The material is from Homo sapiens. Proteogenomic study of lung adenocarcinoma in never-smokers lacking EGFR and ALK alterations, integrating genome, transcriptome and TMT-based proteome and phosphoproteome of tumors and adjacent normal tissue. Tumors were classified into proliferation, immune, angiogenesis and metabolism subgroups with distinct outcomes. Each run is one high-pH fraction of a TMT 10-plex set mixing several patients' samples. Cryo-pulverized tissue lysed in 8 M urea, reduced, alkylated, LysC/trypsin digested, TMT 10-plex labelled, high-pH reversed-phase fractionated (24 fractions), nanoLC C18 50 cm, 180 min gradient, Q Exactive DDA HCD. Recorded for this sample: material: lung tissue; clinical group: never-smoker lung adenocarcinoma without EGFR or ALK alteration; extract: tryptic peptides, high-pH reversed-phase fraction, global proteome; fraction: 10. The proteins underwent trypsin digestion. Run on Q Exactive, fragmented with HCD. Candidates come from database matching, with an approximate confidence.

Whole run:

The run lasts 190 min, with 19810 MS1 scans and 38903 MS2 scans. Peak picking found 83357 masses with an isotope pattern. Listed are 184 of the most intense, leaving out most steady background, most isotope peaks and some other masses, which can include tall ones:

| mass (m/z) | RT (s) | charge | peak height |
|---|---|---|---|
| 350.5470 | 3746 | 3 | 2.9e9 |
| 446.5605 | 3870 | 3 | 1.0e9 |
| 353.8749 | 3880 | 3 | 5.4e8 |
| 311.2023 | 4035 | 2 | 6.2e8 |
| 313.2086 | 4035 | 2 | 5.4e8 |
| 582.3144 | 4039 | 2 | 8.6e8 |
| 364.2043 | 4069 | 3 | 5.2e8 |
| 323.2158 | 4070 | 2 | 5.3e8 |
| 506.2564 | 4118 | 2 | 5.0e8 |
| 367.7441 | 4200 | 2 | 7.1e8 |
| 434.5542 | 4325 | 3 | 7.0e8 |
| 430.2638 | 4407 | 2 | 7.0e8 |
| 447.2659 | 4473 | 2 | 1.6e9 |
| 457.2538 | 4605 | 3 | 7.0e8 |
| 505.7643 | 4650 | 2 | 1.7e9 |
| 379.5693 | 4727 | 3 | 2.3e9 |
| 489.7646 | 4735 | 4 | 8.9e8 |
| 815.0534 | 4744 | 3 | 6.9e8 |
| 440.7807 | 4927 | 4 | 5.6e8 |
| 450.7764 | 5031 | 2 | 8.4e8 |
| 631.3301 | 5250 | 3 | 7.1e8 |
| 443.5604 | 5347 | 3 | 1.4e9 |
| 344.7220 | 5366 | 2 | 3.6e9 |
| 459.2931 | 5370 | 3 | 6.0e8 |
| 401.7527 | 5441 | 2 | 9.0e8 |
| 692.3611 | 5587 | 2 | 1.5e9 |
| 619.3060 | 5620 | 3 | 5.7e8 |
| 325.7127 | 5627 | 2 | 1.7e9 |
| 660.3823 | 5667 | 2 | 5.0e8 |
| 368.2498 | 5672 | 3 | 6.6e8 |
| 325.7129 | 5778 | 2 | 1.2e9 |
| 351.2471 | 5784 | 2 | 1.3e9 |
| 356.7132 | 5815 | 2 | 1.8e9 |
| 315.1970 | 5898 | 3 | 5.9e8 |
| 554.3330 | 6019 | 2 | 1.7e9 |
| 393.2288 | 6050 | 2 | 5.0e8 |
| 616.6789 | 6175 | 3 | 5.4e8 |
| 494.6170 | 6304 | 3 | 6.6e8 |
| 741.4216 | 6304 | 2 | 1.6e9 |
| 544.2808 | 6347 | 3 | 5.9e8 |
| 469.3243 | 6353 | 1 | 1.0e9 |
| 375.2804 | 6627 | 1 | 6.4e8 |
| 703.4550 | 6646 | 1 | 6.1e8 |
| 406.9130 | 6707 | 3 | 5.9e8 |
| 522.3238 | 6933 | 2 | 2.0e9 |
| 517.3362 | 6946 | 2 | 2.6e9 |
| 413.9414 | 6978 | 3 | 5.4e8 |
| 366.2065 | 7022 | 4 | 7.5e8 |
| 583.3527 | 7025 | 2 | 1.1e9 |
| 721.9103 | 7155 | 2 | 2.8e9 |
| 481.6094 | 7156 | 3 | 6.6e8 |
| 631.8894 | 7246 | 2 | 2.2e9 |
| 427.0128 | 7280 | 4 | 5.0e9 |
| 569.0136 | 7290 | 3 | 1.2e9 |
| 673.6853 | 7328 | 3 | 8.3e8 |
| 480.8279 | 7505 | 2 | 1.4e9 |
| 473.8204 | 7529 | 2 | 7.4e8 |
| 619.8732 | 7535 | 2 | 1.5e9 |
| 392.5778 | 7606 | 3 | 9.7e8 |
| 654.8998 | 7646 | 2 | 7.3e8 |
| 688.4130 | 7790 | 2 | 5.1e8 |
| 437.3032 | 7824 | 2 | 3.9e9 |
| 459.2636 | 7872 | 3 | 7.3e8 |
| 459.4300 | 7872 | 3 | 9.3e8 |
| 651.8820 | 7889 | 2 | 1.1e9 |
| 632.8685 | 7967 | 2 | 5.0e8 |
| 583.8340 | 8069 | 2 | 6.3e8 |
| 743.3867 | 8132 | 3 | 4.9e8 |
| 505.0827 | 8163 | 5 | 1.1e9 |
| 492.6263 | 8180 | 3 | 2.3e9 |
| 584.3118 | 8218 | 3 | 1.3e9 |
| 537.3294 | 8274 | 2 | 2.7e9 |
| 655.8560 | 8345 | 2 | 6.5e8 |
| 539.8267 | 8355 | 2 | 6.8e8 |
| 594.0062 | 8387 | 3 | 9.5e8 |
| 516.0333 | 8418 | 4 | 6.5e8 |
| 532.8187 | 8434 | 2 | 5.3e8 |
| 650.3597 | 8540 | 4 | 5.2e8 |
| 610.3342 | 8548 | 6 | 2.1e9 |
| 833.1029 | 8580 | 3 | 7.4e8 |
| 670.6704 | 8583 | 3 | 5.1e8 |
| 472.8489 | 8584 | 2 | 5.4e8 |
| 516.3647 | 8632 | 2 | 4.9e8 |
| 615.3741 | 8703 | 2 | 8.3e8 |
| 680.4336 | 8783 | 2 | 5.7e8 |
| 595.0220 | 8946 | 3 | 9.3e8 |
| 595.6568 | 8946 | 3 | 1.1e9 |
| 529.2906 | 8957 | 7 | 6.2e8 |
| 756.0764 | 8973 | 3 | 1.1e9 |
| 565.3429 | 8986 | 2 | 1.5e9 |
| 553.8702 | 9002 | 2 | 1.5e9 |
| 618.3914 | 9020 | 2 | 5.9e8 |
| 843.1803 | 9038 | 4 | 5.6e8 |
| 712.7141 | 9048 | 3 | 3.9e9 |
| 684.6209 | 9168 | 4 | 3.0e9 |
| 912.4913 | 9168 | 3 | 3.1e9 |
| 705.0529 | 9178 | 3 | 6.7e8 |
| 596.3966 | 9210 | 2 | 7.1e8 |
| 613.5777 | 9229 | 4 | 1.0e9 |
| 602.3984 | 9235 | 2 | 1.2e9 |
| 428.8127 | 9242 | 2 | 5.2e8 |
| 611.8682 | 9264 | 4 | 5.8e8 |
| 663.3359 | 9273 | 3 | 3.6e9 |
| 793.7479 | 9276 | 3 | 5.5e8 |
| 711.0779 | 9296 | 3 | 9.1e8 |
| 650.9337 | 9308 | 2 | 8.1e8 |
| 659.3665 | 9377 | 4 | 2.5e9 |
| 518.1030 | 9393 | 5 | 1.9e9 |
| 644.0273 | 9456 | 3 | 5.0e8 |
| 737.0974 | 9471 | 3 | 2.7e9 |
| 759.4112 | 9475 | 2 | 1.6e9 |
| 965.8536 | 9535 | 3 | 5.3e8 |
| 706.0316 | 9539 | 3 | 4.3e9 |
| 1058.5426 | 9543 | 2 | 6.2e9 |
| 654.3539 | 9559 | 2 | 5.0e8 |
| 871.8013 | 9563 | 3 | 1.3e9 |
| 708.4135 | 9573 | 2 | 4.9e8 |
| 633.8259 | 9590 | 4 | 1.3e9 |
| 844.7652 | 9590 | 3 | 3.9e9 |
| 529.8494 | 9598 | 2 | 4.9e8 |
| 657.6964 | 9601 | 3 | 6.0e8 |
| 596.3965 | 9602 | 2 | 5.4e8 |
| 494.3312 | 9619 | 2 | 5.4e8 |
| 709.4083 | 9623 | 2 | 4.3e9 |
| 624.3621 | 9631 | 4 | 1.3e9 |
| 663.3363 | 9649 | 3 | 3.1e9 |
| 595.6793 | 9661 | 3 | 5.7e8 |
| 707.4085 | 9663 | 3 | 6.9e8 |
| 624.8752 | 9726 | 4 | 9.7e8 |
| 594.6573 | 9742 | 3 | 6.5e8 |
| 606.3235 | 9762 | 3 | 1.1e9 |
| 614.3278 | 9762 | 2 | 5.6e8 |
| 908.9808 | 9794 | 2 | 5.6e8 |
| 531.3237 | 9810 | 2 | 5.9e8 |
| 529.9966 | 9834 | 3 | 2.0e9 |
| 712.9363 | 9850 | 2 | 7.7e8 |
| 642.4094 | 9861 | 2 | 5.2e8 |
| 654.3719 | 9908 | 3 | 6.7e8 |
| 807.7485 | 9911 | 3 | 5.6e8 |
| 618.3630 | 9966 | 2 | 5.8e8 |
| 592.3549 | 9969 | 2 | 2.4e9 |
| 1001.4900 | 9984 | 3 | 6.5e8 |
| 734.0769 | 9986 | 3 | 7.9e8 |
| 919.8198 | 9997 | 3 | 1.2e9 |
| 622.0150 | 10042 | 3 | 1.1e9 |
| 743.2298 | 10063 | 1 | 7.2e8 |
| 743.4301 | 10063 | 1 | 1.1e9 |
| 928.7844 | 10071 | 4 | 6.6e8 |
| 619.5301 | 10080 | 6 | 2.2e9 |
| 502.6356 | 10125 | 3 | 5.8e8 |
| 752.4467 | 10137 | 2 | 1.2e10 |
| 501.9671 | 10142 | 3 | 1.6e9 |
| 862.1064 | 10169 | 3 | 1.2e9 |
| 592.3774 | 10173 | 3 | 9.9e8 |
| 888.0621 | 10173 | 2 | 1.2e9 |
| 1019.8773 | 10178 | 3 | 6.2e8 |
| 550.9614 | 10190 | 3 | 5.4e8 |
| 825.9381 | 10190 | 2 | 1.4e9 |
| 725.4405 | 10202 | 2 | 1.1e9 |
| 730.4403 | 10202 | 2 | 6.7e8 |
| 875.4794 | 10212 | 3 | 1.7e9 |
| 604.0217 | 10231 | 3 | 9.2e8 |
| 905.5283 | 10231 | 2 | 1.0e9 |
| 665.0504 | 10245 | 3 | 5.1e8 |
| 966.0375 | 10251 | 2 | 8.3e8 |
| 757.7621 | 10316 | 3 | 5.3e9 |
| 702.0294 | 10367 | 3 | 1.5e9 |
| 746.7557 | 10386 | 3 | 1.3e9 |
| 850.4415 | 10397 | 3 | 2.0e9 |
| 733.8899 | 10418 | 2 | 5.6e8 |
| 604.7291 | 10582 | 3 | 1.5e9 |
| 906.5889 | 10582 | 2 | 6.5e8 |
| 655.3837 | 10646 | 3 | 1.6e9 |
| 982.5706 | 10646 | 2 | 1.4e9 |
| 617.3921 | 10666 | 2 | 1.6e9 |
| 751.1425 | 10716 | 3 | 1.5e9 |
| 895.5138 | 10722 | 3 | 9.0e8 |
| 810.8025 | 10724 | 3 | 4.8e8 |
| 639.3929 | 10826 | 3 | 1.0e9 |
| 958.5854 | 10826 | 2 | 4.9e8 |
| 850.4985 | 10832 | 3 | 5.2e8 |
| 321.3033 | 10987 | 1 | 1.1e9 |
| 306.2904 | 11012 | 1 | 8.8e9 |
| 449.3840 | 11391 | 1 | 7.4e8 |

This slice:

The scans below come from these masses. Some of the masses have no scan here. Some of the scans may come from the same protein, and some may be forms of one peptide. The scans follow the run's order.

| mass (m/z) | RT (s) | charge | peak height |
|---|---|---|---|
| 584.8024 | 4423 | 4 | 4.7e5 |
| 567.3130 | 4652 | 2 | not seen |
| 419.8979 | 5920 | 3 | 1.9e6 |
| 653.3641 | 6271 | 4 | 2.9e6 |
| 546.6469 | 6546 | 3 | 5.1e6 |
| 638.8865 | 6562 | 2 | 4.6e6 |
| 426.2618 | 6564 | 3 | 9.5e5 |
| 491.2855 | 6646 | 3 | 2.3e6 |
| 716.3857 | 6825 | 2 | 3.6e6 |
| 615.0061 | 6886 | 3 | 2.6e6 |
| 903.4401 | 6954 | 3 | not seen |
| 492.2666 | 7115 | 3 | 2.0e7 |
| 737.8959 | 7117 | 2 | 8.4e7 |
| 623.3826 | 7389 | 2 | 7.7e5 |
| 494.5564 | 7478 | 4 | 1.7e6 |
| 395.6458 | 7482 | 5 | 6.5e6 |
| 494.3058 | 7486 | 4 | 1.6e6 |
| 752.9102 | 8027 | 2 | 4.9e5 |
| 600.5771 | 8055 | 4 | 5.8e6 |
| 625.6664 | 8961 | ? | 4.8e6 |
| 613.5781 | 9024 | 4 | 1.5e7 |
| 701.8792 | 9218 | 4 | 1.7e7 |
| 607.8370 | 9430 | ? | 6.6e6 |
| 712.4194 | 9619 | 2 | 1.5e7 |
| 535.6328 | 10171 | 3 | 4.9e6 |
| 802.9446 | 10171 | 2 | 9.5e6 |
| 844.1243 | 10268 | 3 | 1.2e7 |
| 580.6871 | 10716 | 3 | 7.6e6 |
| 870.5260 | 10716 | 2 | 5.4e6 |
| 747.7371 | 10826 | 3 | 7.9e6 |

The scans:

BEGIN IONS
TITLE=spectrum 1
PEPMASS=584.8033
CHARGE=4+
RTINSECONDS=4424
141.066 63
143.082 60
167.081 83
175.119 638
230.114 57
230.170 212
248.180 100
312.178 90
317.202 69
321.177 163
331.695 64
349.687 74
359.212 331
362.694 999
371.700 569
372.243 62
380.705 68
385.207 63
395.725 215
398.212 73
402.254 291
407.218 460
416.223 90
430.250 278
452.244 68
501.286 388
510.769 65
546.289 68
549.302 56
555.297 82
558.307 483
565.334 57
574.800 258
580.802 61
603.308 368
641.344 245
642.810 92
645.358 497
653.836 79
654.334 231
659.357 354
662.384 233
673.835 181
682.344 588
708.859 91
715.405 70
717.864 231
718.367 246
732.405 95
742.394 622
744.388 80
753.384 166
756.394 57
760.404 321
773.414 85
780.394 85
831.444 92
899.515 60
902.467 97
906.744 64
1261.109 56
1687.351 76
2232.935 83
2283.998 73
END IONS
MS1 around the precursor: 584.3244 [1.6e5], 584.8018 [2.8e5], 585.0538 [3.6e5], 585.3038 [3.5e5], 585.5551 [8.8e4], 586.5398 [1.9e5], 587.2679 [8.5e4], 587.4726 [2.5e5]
Best candidate: (tmt)-EAAGTTAAAGTGGATEQPPRHR
Match confidence: 0.99
Peak assignments: 175.119 = y1+; 312.178 = y2+; 565.334 = y4+; 662.384 = y5+; 331.695 = y5++; 395.725 = y6++; 510.769 = y8++; 546.289 = y9++; 574.800 = y10++; 603.308 = y11++; 653.836 = y12++; 682.344 = y13++; 717.864 = y14++; 753.384 = y15++; 359.212 = b1+; 430.250 = b2+; 501.286 = b3+; 558.307 = b4+; 659.357 = b5+; 760.404 = b6+; 831.444 = b7+; 645.358 = y5-NH3+; 773.414 = y6-NH3+; 673.835 = y13-NH3++; 708.859 = y14-H2O++; 780.394 = y16-NH3++; 641.344 = b5-H2O+; 742.394 = b6-H2O+; 402.254 = a2+; 732.405 = a6+; 143.082 = int AA; 230.114 = int AGT; 230.170 = cleaved tag; 718.367 = y14++ iso1

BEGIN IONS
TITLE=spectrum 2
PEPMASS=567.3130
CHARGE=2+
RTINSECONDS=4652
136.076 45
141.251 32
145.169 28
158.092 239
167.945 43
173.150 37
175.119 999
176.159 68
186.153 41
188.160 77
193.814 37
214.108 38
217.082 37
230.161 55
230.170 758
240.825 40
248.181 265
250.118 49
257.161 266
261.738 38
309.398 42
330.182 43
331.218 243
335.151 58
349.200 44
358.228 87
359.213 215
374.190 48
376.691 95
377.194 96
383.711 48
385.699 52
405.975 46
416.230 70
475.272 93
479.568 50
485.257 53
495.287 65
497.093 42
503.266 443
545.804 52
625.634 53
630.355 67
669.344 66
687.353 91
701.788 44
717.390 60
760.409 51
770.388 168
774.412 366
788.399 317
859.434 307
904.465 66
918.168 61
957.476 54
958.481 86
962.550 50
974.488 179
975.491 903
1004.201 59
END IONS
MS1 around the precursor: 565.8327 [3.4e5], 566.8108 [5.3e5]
Best candidate: (tmt)-EGSPSTAVR at M+1
Match confidence: 0.99
Peak assignments: 175.119 = y1+; 630.355 = y6+; 717.390 = y7+; 774.412 = y8+; 359.213 = b1+; 416.230 = b2+; 503.266 = b3+; 687.353 = b5+; 788.399 = b6+; 859.434 = b7+; 158.092 = y1-NH3+; 257.161 = y2-NH3+; 485.257 = b3-H2O+; 669.344 = b5-H2O+; 770.388 = b6-H2O+; 331.218 = a1+; 475.272 = a3+; 230.170 = cleaved tag

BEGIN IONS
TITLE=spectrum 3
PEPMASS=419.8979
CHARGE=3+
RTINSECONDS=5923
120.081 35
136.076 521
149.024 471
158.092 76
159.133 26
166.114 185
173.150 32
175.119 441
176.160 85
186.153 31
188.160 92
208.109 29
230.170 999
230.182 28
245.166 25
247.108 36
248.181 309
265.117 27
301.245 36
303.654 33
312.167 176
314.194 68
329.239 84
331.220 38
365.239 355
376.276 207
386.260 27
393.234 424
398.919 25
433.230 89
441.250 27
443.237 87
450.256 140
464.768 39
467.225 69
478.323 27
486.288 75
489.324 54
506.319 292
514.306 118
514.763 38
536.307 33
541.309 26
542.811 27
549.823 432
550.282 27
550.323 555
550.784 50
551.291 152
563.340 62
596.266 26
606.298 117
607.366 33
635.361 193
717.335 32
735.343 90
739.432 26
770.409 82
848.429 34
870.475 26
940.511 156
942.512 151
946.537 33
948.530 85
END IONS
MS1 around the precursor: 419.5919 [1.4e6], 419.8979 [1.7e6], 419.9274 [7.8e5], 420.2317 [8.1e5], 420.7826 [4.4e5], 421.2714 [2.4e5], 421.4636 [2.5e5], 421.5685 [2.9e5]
Best candidate: (tmt)-YLEYERR
Match confidence: 0.95
Peak assignments: 175.119 = y1+; 331.220 = y2+; 166.114 = y2++; 312.167 = y4++; 433.230 = y6++; 393.234 = b1+; 506.319 = b2+; 635.361 = b3+; 158.092 = y1-NH3+; 314.194 = y2-NH3+; 443.237 = y3-NH3+; 606.298 = y4-NH3+; 303.654 = y4-NH3++; 735.343 = y5-NH3+; 848.429 = y6-NH3+; 365.239 = a1+; 478.323 = a2+; 607.366 = a3+; 136.076 = Imm-Y; 230.170 = cleaved tag

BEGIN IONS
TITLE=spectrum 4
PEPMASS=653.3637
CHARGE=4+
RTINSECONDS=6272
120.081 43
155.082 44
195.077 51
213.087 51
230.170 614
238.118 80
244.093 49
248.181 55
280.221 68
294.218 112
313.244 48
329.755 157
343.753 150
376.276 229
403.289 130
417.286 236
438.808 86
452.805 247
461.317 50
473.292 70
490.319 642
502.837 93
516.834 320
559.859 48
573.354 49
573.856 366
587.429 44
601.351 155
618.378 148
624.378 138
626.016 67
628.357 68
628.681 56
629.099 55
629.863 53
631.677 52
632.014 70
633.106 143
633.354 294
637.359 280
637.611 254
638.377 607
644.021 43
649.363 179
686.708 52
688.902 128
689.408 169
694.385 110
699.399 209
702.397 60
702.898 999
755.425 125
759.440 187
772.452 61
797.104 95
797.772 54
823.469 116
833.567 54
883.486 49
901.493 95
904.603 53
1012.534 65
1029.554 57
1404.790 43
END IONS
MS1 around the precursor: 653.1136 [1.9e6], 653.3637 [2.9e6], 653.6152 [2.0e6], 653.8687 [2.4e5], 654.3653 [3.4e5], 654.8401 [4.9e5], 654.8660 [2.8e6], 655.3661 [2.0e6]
Best candidate: (tmt)-K(tmt)VFAQNEEIQEM(ox)AQNK(tmt)
Match confidence: 0.90
Peak assignments: 376.276 = y1+; 490.319 = y2+; 618.378 = y3+; 689.408 = y4+; 587.429 = b1+; 294.218 = b1++; 343.753 = b2++; 833.567 = b3+; 417.286 = b3++; 904.603 = b4+; 452.805 = b4++; 516.834 = b5++; 573.856 = b6++; 638.377 = b7++; 1404.790 = b8+; 702.898 = b8++; 759.440 = b9++; 823.469 = b10++; 473.292 = y2-NH3+; 601.351 = y3-NH3+; 772.452 = y5-CH4SO+; 901.493 = y6-CH4SO+; 1029.554 = y7-CH4SO+; 629.863 = b7-NH3++; 694.385 = b8-NH3++; 637.359 = p-CH4SO++++; 244.093 = int NE; 120.081 = Imm-F; 230.170 = cleaved tag; 637.611 = p-CH4SO++++ iso1

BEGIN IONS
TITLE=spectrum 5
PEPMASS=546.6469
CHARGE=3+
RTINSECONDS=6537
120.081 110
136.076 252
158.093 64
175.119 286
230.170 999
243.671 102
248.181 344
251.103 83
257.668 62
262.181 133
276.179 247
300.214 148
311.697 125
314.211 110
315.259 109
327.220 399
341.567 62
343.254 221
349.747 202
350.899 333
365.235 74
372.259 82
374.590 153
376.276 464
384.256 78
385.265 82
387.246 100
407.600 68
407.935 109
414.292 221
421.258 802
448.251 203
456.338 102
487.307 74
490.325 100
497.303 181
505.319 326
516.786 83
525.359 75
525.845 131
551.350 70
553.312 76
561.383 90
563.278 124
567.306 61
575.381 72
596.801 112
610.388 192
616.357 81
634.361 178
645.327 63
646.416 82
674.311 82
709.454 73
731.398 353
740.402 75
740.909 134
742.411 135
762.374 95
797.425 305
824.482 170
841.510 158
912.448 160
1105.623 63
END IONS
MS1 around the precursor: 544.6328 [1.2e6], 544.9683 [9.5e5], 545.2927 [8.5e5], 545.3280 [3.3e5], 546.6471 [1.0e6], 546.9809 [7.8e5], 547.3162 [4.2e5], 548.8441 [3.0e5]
Best candidate: (tmt)-RQLVDYEEK(tmt)
Match confidence: 0.99
Peak assignments: 376.276 = y1+; 505.319 = y2+; 634.361 = y3+; 797.425 = y4+; 912.448 = y5+; 257.668 = b2++; 314.211 = b3++; 841.510 = b5+; 421.258 = b5++; 567.306 = b7++; 487.307 = y2-H2O+; 497.303 = b2-NH3+; 610.388 = b3-NH3+; 709.454 = b4-NH3+; 824.482 = b5-NH3+; 136.076 = Imm-Y; 230.170 = cleaved tag

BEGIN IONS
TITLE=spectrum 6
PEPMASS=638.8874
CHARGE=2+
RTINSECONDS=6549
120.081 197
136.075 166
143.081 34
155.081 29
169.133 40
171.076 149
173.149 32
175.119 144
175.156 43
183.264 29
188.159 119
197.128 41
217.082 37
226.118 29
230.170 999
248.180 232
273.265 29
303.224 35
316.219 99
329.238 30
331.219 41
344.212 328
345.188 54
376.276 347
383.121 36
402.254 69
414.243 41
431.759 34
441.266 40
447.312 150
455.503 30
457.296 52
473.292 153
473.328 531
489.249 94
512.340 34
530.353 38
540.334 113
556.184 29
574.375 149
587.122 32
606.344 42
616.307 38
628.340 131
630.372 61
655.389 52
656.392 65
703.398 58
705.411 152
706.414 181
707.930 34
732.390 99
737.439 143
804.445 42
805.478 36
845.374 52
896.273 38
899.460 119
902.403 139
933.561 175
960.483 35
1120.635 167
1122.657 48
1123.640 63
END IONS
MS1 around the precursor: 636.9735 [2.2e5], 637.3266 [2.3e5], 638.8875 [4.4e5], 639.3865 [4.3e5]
Best candidate: (tmt)-NPVYTPK(tmt)
Match confidence: 0.99
Peak assignments: 376.276 = y1+; 473.328 = y2+; 574.375 = y3+; 737.439 = y4+; 933.561 = y6+; 344.212 = b1+; 441.266 = b2+; 540.334 = b3+; 703.398 = b4+; 804.445 = b5+; 316.219 = a1+; 512.340 = a3+; 630.372 = p-NH3++; 136.075 = Imm-Y; 230.170 = cleaved tag

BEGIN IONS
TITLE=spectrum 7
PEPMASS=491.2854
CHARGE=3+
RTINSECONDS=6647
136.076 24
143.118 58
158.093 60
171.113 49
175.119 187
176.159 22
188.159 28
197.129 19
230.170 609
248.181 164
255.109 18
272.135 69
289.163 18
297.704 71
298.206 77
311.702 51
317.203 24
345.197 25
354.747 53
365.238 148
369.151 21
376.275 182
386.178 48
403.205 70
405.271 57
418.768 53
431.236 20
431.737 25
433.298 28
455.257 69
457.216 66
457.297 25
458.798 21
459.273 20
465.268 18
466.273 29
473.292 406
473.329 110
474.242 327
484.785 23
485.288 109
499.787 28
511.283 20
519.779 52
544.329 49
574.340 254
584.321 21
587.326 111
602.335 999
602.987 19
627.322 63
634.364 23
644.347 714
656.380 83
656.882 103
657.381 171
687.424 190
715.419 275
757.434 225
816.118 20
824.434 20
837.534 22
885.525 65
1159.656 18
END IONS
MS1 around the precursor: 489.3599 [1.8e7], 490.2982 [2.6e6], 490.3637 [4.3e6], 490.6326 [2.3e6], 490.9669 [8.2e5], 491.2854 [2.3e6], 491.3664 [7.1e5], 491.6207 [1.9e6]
Best candidate: K(tmt)DEILGIANNR
Match confidence: 0.98
Peak assignments: 175.119 = y1+; 289.163 = y2+; 403.205 = y3+; 474.242 = y4+; 587.326 = y5+; 644.347 = y6+; 757.434 = y7+; 473.292 = b2+; 602.335 = b3+; 715.419 = b4+; 885.525 = b6+; 158.093 = y1-NH3+; 272.135 = y2-NH3+; 386.178 = y3-NH3+; 457.216 = y4-NH3+; 627.322 = y6-NH3+; 584.321 = b3-H2O+; 574.340 = a3+; 687.424 = a4+; 143.118 = int LG-CO; 171.113 = int LG; 230.170 = cleaved tag

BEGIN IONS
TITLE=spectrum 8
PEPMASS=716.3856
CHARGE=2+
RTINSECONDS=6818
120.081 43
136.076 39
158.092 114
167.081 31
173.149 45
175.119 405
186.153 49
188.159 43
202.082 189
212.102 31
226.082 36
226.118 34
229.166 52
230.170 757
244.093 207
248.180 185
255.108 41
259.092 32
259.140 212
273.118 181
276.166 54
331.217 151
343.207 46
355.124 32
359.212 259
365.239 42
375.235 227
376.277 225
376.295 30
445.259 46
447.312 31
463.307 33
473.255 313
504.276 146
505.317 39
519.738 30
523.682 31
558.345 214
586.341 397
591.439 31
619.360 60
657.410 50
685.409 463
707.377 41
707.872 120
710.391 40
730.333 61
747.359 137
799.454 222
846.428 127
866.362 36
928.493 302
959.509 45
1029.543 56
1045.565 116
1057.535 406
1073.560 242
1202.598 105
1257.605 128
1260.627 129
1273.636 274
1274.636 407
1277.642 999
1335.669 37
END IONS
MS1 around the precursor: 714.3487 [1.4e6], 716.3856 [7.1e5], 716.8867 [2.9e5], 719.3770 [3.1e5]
Best candidate: (tmt)-ENLVNEEVTR
Match confidence: 0.99
Peak assignments: 175.119 = y1+; 276.166 = y2+; 375.235 = y3+; 504.276 = y4+; 747.359 = y6+; 846.428 = y7+; 959.509 = y8+; 1073.560 = y9+; 359.212 = b1+; 473.255 = b2+; 586.341 = b3+; 685.409 = b4+; 799.454 = b5+; 928.493 = b6+; 1057.535 = b7+; 158.092 = y1-NH3+; 259.140 = y2-NH3+; 730.333 = y6-NH3+; 331.217 = a1+; 445.259 = a2+; 558.345 = a3+; 657.410 = a4+; 1029.543 = a7+; 707.377 = p-H2O++; 707.872 = p-NH3++; 226.082 = int NE-H2O; 244.093 = int NE; 259.092 = int EE; 230.170 = cleaved tag

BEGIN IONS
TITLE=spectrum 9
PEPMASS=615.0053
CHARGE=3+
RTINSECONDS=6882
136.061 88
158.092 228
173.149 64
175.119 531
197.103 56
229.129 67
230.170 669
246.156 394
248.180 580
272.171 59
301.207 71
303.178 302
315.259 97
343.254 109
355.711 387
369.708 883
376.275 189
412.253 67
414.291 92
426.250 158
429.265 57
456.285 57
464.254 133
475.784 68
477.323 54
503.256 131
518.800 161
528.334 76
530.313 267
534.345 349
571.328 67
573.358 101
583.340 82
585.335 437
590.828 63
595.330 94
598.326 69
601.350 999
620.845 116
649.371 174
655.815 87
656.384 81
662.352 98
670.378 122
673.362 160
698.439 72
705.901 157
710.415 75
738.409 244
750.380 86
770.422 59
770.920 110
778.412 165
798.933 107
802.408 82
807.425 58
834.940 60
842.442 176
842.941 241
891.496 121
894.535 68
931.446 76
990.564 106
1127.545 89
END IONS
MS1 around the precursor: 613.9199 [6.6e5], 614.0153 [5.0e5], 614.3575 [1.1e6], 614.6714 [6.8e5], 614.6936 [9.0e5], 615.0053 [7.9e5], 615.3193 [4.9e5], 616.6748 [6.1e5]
Best candidate: (tmt)-LANGLGREEAVAEGAR at M+1
Match confidence: 0.99
Peak assignments: 175.119 = y1+; 246.156 = y2+; 303.178 = y3+; 503.256 = y5+; 673.362 = y7+; 802.408 = y8+; 931.446 = y9+; 750.380 = y15++; 343.254 = b1+; 414.291 = b2+; 528.334 = b3+; 698.439 = b5+; 456.285 = b7++; 620.845 = b10++; 670.378 = b11++; 705.901 = b12++; 770.422 = b13++; 798.933 = b14++; 158.092 = y1-NH3+; 229.129 = y2-NH3+; 1127.545 = y11-NH3+; 894.535 = b7-NH3+; 315.259 = a1+; 230.170 = cleaved tag; 770.920 = b13++ iso1

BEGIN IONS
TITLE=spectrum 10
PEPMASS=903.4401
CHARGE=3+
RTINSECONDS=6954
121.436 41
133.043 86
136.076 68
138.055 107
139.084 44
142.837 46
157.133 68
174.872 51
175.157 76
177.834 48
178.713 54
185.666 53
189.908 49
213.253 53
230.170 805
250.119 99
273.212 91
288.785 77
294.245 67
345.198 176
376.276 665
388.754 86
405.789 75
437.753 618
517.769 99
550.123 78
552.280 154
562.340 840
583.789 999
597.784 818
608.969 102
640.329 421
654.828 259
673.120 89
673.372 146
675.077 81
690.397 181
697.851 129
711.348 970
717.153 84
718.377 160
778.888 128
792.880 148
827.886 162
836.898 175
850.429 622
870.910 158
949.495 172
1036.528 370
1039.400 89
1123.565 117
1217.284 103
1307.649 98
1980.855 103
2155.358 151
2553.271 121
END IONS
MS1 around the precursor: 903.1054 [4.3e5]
Best candidate: (tmt)-DK(tmt)GDC(cam)C(cam)INYSSVC(cam)QGEK(tmt) at M+1
Match confidence: 0.99
Peak assignments: 376.276 = y1+; 562.340 = y3+; 690.397 = y4+; 850.429 = y5+; 949.495 = y6+; 1036.528 = y7+; 1123.565 = y8+; 345.198 = b1+; 437.753 = b4++; 517.769 = b5++; 597.784 = b6++; 1307.649 = b7+; 711.348 = b8++; 792.880 = b9++; 673.372 = y4-NH3+; 827.886 = b10-NH3++; 870.910 = b11-H2O++; 133.043 = Imm-C(cam); 136.076 = Imm-Y; 230.170 = cleaved tag

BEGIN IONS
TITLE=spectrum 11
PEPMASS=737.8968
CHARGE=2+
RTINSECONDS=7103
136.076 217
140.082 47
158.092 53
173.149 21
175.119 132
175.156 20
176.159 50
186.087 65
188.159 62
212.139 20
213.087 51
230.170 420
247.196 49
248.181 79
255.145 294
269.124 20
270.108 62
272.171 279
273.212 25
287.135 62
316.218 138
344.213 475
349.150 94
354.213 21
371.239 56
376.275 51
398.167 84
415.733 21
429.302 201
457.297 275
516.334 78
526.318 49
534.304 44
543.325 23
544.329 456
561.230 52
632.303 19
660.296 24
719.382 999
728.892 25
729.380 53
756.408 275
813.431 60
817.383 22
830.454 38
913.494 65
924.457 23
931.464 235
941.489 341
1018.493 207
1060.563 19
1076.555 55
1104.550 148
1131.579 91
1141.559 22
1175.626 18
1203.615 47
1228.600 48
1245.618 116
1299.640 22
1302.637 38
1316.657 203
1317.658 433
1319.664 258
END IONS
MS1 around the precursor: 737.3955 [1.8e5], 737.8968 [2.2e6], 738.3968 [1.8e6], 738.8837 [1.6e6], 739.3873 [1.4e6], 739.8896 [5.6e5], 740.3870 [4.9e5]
Best candidate: (tmt)-NLSPDGQYVPR
Match confidence: 0.99
Peak assignments: 175.119 = y1+; 272.171 = y2+; 371.239 = y3+; 534.304 = y4+; 719.382 = y6+; 931.464 = y8+; 1018.493 = y9+; 1131.579 = y10+; 344.213 = b1+; 457.297 = b2+; 544.329 = b3+; 756.408 = b5+; 813.431 = b6+; 941.489 = b7+; 1104.550 = b8+; 1203.615 = b9+; 158.092 = y1-NH3+; 255.145 = y2-NH3+; 354.213 = y3-NH3+; 817.383 = y7-NH3+; 526.318 = b3-H2O+; 924.457 = b7-NH3+; 316.218 = a1+; 429.302 = a2+; 516.334 = a3+; 913.494 = a7+; 1076.555 = a8+; 1175.626 = a9+; 728.892 = p-H2O++; 729.380 = p-NH3++; 186.087 = int GQ; 213.087 = int PD; 270.108 = int PDG; 349.150 = int GQY; 398.167 = int PDGQ; 561.230 = int PDGQY; 660.296 = int PDGQYV; 136.076 = Imm-Y; 230.170 = cleaved tag

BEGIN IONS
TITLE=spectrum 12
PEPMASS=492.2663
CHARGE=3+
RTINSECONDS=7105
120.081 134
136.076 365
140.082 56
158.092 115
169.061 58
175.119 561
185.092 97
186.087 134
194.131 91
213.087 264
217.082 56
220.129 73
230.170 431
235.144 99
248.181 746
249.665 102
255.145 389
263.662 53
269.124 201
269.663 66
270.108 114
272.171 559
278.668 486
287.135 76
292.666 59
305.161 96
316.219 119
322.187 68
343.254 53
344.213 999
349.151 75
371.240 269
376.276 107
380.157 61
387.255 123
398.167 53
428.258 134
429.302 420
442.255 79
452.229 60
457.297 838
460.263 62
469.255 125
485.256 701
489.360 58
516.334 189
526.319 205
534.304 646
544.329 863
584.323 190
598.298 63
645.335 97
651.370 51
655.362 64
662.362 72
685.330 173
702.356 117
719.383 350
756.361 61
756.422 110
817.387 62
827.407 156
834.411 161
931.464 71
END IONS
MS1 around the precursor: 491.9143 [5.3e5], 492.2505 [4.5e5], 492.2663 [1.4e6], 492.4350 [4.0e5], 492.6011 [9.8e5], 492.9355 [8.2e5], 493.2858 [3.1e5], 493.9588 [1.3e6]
Same neutral mass as scan 11, at another charge and at about the same time. Recurring here: scan 11's b2+, b3+, y1+, y2+, y3+, y4+, y6+ and y8+.
Best candidate: (tmt)-NLSPDGQYVPR
Match confidence: 0.99
Peak assignments: 175.119 = y1+; 272.171 = y2+; 371.240 = y3+; 534.304 = y4+; 662.362 = y5+; 719.383 = y6+; 834.411 = y7+; 931.464 = y8+; 344.213 = b1+; 457.297 = b2+; 544.329 = b3+; 158.092 = y1-NH3+; 255.145 = y2-NH3+; 645.335 = y5-NH3+; 702.356 = y6-NH3+; 817.387 = y7-NH3+; 526.319 = b3-H2O+; 316.219 = a1+; 429.302 = a2+; 516.334 = a3+; 185.092 = int SP; 186.087 = int GQ; 213.087 = int PD; 270.108 = int PDG; 349.151 = int GQY; 398.167 = int PDGQ; 136.076 = Imm-Y; 230.170 = cleaved tag

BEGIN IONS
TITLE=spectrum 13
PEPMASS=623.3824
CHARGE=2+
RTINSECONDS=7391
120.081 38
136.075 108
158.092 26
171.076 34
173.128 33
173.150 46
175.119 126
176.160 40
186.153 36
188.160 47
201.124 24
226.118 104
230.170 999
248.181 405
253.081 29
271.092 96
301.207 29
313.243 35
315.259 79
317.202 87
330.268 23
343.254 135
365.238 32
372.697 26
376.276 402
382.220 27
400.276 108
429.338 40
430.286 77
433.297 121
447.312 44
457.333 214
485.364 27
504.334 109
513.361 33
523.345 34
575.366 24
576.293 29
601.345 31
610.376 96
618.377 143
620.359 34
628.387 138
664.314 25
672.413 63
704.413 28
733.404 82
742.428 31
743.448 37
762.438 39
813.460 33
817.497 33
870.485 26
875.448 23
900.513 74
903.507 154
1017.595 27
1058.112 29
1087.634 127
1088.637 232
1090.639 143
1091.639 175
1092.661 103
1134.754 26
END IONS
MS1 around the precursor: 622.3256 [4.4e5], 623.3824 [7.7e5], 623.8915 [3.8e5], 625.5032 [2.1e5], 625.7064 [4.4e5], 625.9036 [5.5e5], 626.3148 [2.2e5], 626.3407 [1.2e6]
Best candidate: (tmt)-LGLDNAGK(tmt)
Match confidence: 0.99
Peak assignments: 376.276 = y1+; 433.297 = y2+; 504.334 = y3+; 618.377 = y4+; 733.404 = y5+; 903.507 = y7+; 343.254 = b1+; 400.276 = b2+; 513.361 = b3+; 628.387 = b4+; 742.428 = b5+; 813.460 = b6+; 870.485 = b7+; 601.345 = y4-NH3+; 610.376 = b4-H2O+; 315.259 = a1+; 485.364 = a3+; 230.170 = cleaved tag

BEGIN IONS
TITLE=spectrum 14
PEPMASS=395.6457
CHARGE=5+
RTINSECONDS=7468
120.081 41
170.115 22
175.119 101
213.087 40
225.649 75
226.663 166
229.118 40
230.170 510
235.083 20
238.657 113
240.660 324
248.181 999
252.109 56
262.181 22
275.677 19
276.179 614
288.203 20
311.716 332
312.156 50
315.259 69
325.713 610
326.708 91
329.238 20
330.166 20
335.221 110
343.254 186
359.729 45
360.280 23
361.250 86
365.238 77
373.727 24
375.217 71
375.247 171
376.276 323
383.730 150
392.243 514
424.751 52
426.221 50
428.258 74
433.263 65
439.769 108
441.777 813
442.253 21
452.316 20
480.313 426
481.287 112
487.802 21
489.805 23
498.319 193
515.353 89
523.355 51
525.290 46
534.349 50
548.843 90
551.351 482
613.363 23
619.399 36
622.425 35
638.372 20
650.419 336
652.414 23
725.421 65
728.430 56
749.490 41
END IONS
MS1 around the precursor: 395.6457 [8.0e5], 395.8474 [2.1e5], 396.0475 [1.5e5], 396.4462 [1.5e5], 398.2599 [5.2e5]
Best candidate: (tmt)-LHAVVETLVNHRK(tmt)
Match confidence: 0.99
Peak assignments: 376.276 = y1+; 335.221 = y3++; 392.243 = y4++; 441.777 = y5++; 498.319 = y6++; 548.843 = y7++; 613.363 = y8++; 343.254 = b1+; 480.313 = b2+; 240.660 = b2++; 551.351 = b3+; 276.179 = b3++; 650.419 = b4+; 325.713 = b4++; 749.490 = b5+; 375.247 = b5++; 439.769 = b6++; 515.353 = y2-NH3+; 652.414 = y3-NH3+; 326.708 = y3-NH3++; 383.730 = y4-NH3++; 433.263 = y5-NH3++; 489.805 = y6-NH3++; 481.287 = b7-H2O++; 315.259 = a1+; 452.316 = a2+; 523.355 = a3+; 622.425 = a4+; 229.118 = int VE; 252.109 = int NH; 312.156 = int VET-H2O; 330.166 = int VET; 230.170 = cleaved tag

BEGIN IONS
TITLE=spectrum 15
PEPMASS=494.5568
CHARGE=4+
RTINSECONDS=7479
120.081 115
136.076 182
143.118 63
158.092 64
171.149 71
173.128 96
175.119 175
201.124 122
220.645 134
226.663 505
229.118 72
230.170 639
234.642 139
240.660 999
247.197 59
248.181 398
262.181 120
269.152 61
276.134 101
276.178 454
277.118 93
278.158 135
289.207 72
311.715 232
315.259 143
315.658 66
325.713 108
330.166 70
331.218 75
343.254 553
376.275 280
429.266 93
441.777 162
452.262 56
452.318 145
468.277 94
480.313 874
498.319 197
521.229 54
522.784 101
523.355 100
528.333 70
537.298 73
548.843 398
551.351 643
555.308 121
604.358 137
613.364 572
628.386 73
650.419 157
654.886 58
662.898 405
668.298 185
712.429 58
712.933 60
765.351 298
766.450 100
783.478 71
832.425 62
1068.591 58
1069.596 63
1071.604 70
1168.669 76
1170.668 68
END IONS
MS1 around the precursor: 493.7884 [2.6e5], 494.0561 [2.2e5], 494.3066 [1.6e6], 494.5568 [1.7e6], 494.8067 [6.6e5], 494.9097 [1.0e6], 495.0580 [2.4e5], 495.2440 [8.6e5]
Best candidate: (tmt)-LHAVVETLVNHRK(tmt) at M+1
Match confidence: 0.99
Peak assignments: 376.275 = y1+; 783.478 = y4+; 441.777 = y5++; 498.319 = y6++; 548.843 = y7++; 613.364 = y8++; 662.898 = y9++; 712.429 = y10++; 343.254 = b1+; 480.313 = b2+; 240.660 = b2++; 551.351 = b3+; 276.178 = b3++; 650.419 = b4+; 325.713 = b4++; 766.450 = y4-NH3+; 604.358 = y8-H2O++; 315.259 = a1+; 452.318 = a2+; 523.355 = a3+; 201.124 = int VE-CO; 229.118 = int VE; 330.166 = int VET; 230.170 = cleaved tag; 712.933 = y10++ iso1

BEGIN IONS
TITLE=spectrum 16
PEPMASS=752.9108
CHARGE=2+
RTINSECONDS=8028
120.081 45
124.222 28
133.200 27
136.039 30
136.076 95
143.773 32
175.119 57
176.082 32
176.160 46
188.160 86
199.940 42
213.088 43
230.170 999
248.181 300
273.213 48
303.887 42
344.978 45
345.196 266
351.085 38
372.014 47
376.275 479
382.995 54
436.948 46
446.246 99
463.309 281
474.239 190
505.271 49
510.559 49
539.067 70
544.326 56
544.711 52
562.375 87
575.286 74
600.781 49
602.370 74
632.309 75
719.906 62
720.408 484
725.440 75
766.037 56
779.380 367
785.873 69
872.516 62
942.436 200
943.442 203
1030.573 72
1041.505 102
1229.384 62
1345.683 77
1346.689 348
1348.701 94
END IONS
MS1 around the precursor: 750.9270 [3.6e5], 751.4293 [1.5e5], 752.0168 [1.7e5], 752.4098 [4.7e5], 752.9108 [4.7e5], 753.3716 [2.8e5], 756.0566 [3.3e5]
Best candidate: (tmt)-DETGFYVSK(tmt) at M+1
Match confidence: 0.99
Peak assignments: 376.275 = y1+; 463.309 = y2+; 562.375 = y3+; 725.440 = y4+; 872.516 = y5+; 1030.573 = y7+; 345.196 = b1+; 474.239 = b2+; 575.286 = b3+; 632.309 = b4+; 779.380 = b5+; 942.436 = b6+; 1041.505 = b7+; 446.246 = a2+; 120.081 = Imm-F; 136.076 = Imm-Y; 230.170 = cleaved tag; 943.442 = b6+ iso1

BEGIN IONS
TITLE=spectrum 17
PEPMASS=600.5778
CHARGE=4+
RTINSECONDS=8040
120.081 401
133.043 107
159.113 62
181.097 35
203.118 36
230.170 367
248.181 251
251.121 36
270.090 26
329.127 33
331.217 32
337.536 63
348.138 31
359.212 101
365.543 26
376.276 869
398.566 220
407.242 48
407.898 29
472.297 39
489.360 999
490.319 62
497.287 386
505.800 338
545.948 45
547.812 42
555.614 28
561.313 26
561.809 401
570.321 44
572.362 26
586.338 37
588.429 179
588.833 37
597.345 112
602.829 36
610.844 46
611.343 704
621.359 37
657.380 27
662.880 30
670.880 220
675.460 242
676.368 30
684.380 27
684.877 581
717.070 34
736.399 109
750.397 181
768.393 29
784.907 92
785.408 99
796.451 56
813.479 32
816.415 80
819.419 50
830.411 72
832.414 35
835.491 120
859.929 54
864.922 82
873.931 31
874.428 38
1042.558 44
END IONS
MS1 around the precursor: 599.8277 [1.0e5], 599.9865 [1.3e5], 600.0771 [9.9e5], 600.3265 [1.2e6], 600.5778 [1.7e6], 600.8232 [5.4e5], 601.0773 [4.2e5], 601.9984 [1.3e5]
Best candidate: (tmt)-ELNARPM(ox)EVFMC(cam)SVLK(tmt) at M+1
Match confidence: 0.50
Other possibilities: (tmt)-ELNARPMEVFM(ox)C(cam)SVLK(tmt) at M+1 [0.30]; (tmt)-ELNARP(ox)MEVFMC(cam)SVLK(tmt) at M+1 [0.05]
Peak assignments, assuming the first: 376.276 = y1+; 489.360 = y2+; 588.429 = y3+; 675.460 = y4+; 835.491 = y5+; 359.212 = b1+; 472.297 = b2+; 586.338 = b3+; 657.380 = b4+; 813.479 = b5+; 407.242 = b5++; 796.451 = b5-NH3+; 331.217 = a1+; 120.081 = Imm-F; 133.043 = Imm-C(cam); 230.170 = cleaved tag

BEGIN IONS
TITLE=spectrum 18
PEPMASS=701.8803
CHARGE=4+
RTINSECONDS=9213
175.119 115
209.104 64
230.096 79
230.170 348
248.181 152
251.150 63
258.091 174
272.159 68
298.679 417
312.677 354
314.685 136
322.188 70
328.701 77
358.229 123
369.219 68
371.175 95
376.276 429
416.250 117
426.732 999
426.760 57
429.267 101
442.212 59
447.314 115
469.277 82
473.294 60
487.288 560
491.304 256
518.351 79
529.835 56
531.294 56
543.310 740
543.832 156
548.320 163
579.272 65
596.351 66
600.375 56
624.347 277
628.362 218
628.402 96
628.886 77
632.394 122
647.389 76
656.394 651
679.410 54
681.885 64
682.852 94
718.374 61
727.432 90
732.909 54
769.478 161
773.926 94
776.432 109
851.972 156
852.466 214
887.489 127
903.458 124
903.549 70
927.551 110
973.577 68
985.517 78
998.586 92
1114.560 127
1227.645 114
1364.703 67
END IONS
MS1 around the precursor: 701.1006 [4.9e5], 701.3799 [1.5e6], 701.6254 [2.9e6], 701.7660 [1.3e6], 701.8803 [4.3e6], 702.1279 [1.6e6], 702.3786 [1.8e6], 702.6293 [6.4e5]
Best candidate: (tmt)-QANILTGAPC(cam)LAHLEEEVHDK(tmt) at M+1
Match confidence: 0.90
Peak assignments: 376.276 = y1+; 491.304 = y2+; 628.362 = y3+; 314.685 = y3++; 727.432 = y4+; 985.517 = y6+; 1114.560 = y7+; 1227.645 = y8+; 1364.703 = y9+; 682.852 = y9++; 718.374 = y10++; 903.458 = y13++; 358.229 = b1+; 429.267 = b2+; 543.310 = b3+; 656.394 = b4+; 769.478 = b5+; 927.551 = b7+; 998.586 = b8+; 473.294 = y2-H2O+; 628.402 = a4+; 272.159 = int LTG; 322.188 = int LAH; 371.175 = int PC(cam)L; 442.212 = int APC(cam)L; 579.272 = int PC(cam)LAH; 230.170 = cleaved tag

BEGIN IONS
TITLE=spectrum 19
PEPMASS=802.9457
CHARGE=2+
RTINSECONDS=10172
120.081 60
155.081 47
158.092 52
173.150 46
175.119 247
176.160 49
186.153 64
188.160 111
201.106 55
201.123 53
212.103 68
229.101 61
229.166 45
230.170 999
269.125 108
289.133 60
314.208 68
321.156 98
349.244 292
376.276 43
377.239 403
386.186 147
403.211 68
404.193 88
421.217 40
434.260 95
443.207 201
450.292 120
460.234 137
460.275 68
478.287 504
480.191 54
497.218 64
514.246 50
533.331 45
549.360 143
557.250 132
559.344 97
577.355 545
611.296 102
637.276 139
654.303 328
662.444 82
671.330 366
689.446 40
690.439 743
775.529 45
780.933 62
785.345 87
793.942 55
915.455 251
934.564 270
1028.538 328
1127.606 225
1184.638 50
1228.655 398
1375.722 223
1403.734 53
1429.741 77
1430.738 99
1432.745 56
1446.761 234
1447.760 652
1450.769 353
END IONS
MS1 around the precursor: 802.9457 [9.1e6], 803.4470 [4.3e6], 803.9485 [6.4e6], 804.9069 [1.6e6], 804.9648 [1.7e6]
Best candidate: (tmt)-FTVLLMPNGPMR
Match confidence: 0.99
Peak assignments: 175.119 = y1+; 403.211 = y3+; 460.234 = y4+; 671.330 = y6+; 915.455 = y8+; 1028.538 = y9+; 1127.606 = y10+; 1228.655 = y11+; 377.239 = b1+; 478.287 = b2+; 577.355 = b3+; 690.439 = b4+; 934.564 = b6+; 158.092 = y1-NH3+; 289.133 = y2-NH3+; 386.186 = y3-NH3+; 443.207 = y4-NH3+; 557.250 = y5-NH3+; 654.303 = y6-NH3+; 785.345 = y7-NH3+; 460.275 = b2-H2O+; 559.344 = b3-H2O+; 349.244 = a1+; 450.292 = a2+; 549.360 = a3+; 662.444 = a4+; 793.942 = p-H2O++; 155.081 = int GP; 201.106 = int MP-CO; 201.123 = int TV; 212.103 = int PN; 229.101 = int MP; 269.125 = int PNG; 314.208 = int TVL; 497.218 = int PNGPM; 120.081 = Imm-F; 230.170 = cleaved tag

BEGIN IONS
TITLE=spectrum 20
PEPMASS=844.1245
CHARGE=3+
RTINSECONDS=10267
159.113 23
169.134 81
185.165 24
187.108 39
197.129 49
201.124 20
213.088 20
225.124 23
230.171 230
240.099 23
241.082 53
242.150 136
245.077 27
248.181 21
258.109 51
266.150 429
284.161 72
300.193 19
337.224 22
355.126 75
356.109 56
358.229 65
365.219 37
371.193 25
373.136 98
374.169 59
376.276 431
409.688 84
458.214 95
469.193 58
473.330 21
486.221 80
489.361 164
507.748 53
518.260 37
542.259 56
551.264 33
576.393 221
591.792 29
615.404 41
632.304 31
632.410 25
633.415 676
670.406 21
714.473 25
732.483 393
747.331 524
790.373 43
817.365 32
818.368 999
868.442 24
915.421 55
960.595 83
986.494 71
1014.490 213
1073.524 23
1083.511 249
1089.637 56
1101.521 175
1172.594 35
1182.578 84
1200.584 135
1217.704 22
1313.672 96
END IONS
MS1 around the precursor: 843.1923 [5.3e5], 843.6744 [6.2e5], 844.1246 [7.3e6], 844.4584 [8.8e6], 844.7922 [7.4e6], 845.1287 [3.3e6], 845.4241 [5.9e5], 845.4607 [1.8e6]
Best candidate: (tmt)-QC(cam)NDAPVSVLQEDIVGSLK(tmt)
Match confidence: 0.99
Peak assignments: 376.276 = y1+; 489.361 = y2+; 576.393 = y3+; 633.415 = y4+; 732.483 = y5+; 960.595 = y7+; 1089.637 = y8+; 1217.704 = y9+; 358.229 = b1+; 518.260 = b2+; 632.304 = b3+; 747.331 = b4+; 818.368 = b5+; 915.421 = b6+; 1014.490 = b7+; 1101.521 = b8+; 1200.584 = b9+; 1313.672 = b10+; 615.404 = y4-H2O+; 714.473 = y5-H2O+; 1083.511 = b8-H2O+; 1182.578 = b9-H2O+; 790.373 = a5+; 986.494 = a7+; 1073.524 = a8+; 1172.594 = a9+; 159.113 = int VS-CO; 169.134 = int PV-CO; 187.108 = int VS; 197.129 = int PV; 201.124 = int SL; 240.099 = int QE-H2O; 242.150 = int LQ; 245.077 = int ED; 258.109 = int QE; 266.150 = int PVS-H2O; 284.161 = int PVS; 300.193 = int SVL; 355.126 = int QED-H2O; 371.193 = int LQE; 373.136 = int QED; 486.221 = int LQED; 230.171 = cleaved tag

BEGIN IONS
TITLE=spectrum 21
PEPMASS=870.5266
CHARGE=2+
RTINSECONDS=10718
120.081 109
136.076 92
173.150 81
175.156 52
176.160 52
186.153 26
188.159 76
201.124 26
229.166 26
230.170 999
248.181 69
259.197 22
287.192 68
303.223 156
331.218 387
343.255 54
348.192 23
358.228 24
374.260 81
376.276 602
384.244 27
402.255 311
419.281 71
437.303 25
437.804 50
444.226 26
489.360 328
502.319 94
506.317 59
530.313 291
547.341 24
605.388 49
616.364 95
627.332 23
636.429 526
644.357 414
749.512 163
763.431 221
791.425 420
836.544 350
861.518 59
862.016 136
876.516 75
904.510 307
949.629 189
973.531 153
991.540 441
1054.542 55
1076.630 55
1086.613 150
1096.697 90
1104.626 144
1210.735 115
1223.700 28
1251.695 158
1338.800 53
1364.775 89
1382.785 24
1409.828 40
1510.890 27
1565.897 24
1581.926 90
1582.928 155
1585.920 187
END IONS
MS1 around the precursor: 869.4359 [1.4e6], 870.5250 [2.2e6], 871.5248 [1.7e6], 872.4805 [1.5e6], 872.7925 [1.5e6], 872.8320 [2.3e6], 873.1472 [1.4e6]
Best candidate: (tmt)-TAQNFLSIFLK(tmt)
Match confidence: 0.99
Peak assignments: 376.276 = y1+; 489.360 = y2+; 636.429 = y3+; 749.512 = y4+; 836.544 = y5+; 949.629 = y6+; 1096.697 = y7+; 1210.735 = y8+; 1338.800 = y9+; 1409.828 = y10+; 331.218 = b1+; 402.255 = b2+; 530.313 = b3+; 644.357 = b4+; 791.425 = b5+; 904.510 = b6+; 991.540 = b7+; 1104.626 = b8+; 1251.695 = b9+; 1364.775 = b10+; 384.244 = b2-H2O+; 627.332 = b4-NH3+; 973.531 = b7-H2O+; 1086.613 = b8-H2O+; 303.223 = a1+; 374.260 = a2+; 502.319 = a3+; 616.364 = a4+; 763.431 = a5+; 876.516 = a6+; 1076.630 = a8+; 1223.700 = a9+; 861.518 = p-H2O++; 862.016 = p-NH3++; 201.124 = int LS; 348.192 = int FLS; 120.081 = Imm-F; 230.170 = cleaved tag

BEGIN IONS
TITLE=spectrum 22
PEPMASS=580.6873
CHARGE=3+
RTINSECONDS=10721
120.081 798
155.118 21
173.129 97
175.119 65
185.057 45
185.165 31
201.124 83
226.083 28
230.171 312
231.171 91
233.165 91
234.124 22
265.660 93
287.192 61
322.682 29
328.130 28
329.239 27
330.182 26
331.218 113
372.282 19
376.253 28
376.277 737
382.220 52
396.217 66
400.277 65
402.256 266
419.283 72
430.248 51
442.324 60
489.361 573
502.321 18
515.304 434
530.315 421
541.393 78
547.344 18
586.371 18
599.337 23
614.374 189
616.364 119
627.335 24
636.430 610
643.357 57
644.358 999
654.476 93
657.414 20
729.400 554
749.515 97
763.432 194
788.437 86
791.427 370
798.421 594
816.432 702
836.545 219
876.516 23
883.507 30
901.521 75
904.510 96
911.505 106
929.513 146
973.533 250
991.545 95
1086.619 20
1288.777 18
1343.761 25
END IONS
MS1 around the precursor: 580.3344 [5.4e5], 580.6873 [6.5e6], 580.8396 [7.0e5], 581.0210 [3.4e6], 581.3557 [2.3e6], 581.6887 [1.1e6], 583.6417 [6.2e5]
The same neutral mass as scan 21, in a different charge state and at about the same time. Shared peaks include scan 21's b5+, b6+, b7+, y1+, y2+, y3+, y4+ and y5+.
Best candidate: (tmt)-TAQNFLSIFLK(tmt)
Match confidence: 0.99
Peak assignments: 376.277 = y1+; 489.361 = y2+; 636.430 = y3+; 749.515 = y4+; 836.545 = y5+; 331.218 = b1+; 402.256 = b2+; 530.315 = b3+; 644.358 = b4+; 791.427 = b5+; 904.510 = b6+; 991.545 = b7+; 627.335 = b4-NH3+; 973.533 = b7-H2O+; 1086.619 = b8-H2O+; 502.321 = a3+; 616.364 = a4+; 763.432 = a5+; 876.516 = a6+; 173.129 = int LS-CO; 201.124 = int LS; 120.081 = Imm-F; 230.171 = cleaved tag

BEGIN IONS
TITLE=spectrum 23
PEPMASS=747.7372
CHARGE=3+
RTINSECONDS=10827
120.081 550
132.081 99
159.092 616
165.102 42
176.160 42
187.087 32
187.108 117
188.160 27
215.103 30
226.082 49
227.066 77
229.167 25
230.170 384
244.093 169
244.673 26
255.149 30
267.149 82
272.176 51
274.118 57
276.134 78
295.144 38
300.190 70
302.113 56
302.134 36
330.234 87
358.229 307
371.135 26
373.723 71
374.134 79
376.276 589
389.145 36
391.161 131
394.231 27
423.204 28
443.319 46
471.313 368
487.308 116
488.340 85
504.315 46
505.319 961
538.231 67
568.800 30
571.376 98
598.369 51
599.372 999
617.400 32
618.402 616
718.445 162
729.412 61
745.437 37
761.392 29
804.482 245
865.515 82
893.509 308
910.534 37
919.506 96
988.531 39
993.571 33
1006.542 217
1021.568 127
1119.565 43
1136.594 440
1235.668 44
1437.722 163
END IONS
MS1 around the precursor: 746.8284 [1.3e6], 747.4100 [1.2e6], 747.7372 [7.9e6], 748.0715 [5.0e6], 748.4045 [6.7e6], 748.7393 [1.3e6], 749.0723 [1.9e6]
Best candidate: (tmt)-QLQFFQDVSDWLEK(tmt)
Match confidence: 0.99
Peak assignments: 376.276 = y1+; 505.319 = y2+; 618.402 = y3+; 804.482 = y4+; 919.506 = y5+; 1006.542 = y6+; 358.229 = b1+; 471.313 = b2+; 599.372 = b3+; 893.509 = b5+; 1021.568 = b6+; 1136.594 = b7+; 1235.668 = b8+; 1437.722 = b10+; 487.308 = y2-H2O+; 394.231 = y4-NH3++; 988.531 = y6-H2O+; 729.412 = b4-NH3+; 1119.565 = b7-NH3+; 330.234 = a1+; 443.319 = a2+; 571.376 = a3+; 865.515 = a5+; 993.571 = a6+; 187.108 = int VS; 215.103 = int DV; 244.093 = int QD; 267.149 = int FF-CO; 274.118 = int DW-CO; 276.134 = int QF; 295.144 = int FF; 302.113 = int DW; 302.134 = int DVS; 371.135 = int SDW-H2O; 389.145 = int SDW; 391.161 = int FQD; 423.204 = int QFF; 538.231 = int FFQD; 120.081 = Imm-F; 159.092 = Imm-W; 230.170 = cleaved tag

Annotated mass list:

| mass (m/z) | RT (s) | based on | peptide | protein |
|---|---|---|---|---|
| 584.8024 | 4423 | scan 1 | (tmt)-EAAGTTAAAGTGGATEQPPRHR | SART1 |
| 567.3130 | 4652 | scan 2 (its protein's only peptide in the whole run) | (tmt)-EGSPSTAVR at M+1 | ERN2 (rests on one peptide) |
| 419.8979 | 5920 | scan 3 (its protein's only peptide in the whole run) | (tmt)-YLEYERR | IRF2BP1 (rests on one peptide) |
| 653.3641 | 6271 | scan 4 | (tmt)-K(tmt)VFAQNEEIQEM(ox)AQNK(tmt) | AGR3 |
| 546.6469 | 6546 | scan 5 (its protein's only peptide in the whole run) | (tmt)-RQLVDYEEK(tmt) | VPS53 (rests on one peptide) |
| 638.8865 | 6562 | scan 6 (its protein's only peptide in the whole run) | (tmt)-NPVYTPK(tmt) | ENPP1 (rests on one peptide) |
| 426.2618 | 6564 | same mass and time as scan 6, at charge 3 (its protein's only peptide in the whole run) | (tmt)-NPVYTPK(tmt) | ENPP1 (rests on one peptide) |
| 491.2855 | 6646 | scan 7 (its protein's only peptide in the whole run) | K(tmt)DEILGIANNR | FERMT3 (rests on one peptide) |
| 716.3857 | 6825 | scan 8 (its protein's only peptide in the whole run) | (tmt)-ENLVNEEVTR | CEACAM7 (rests on one peptide) |
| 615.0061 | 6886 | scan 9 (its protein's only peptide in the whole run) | (tmt)-LANGLGREEAVAEGAR at M+1 | IRF2BP1 (rests on one peptide) |
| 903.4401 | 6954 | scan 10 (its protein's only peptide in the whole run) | (tmt)-DK(tmt)GDC(cam)C(cam)INYSSVC(cam)QGEK(tmt) at M+1 | ENPP1 (rests on one peptide) |
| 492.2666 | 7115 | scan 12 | (tmt)-NLSPDGQYVPR | AGR3 |
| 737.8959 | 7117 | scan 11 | (tmt)-NLSPDGQYVPR | AGR3 |
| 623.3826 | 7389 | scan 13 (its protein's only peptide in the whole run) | (tmt)-LGLDNAGK(tmt) | SAR1A (or a close relative) (rests on one peptide) |
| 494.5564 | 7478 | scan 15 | (tmt)-LHAVVETLVNHRK(tmt) at M+1 | SNX1 |
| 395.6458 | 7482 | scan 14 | (tmt)-LHAVVETLVNHRK(tmt) | SNX1 |
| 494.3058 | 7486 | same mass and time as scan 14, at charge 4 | (tmt)-LHAVVETLVNHRK(tmt) | SNX1 |
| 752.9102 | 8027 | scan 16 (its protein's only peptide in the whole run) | (tmt)-DETGFYVSK(tmt) at M+1 | ERN2 (rests on one peptide) |
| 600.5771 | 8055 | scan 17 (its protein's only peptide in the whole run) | (tmt)-ELNARPM(ox)EVFMC(cam)SVLK(tmt) at M+1 (site uncertain) | SAR1A (rests on one peptide) |
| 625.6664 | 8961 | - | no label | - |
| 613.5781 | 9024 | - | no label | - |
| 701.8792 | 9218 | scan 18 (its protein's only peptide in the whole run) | (tmt)-QANILTGAPC(cam)LAHLEEEVHDK(tmt) at M+1 | ERN2 (rests on one peptide) |
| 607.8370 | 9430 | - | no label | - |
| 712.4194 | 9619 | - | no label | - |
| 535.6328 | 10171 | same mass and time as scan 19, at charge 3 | (tmt)-FTVLLMPNGPMR | PA2G4 |
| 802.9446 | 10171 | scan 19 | (tmt)-FTVLLMPNGPMR | PA2G4 |
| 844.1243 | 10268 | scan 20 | (tmt)-QC(cam)NDAPVSVLQEDIVGSLK(tmt) | NIPBL |
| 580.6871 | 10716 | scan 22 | (tmt)-TAQNFLSIFLK(tmt) | NIPBL |
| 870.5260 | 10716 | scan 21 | (tmt)-TAQNFLSIFLK(tmt) | NIPBL |
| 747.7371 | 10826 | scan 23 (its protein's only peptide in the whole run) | (tmt)-QLQFFQDVSDWLEK(tmt) | ERN2 (rests on one peptide) |

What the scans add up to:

- Scans 2, 16, 18 and 23: 4 peptides of Serine/threonine-protein kinase/endoribonuclease IRE2 (ERN2, Q76MJ5). These scans cover residues 293-301, 337-345, 731-751 and 787-800 of its 926 residues.
- Scans 3 and 9: 2 peptides of Interferon regulatory factor 2-binding protein 1 (IRF2BP1, Q8IU81). These scans cover residues 136-151 and 315-321 of its 584 residues.
- Scans 4, 11 and 12: 2 peptides of Anterior gradient protein 3 (AGR3, Q8TD06). These scans cover residues 79-94 and 108-118 of its 166 residues.
- Scans 6 and 10: 2 peptides of Ectonucleotide pyrophosphatase/phosphodiesterase family member 1 (ENPP1, P22413). These scans cover residues 172-188 and 597-603 of its 925 residues.
- Scans 13 and 17: 2 peptides of Small COPII coat GTPase SAR1A (SAR1A, Q9NR31). These scans cover residues 31-38 and 167-182 of its 198 residues. 1 of the peptides could also come from a close relative.
- Scans 20, 21 and 22: 2 peptides of Nipped-B-like protein (NIPBL, Q6KC79). These scans cover residues 572-590 and 1537-1547 of its 2804 residues.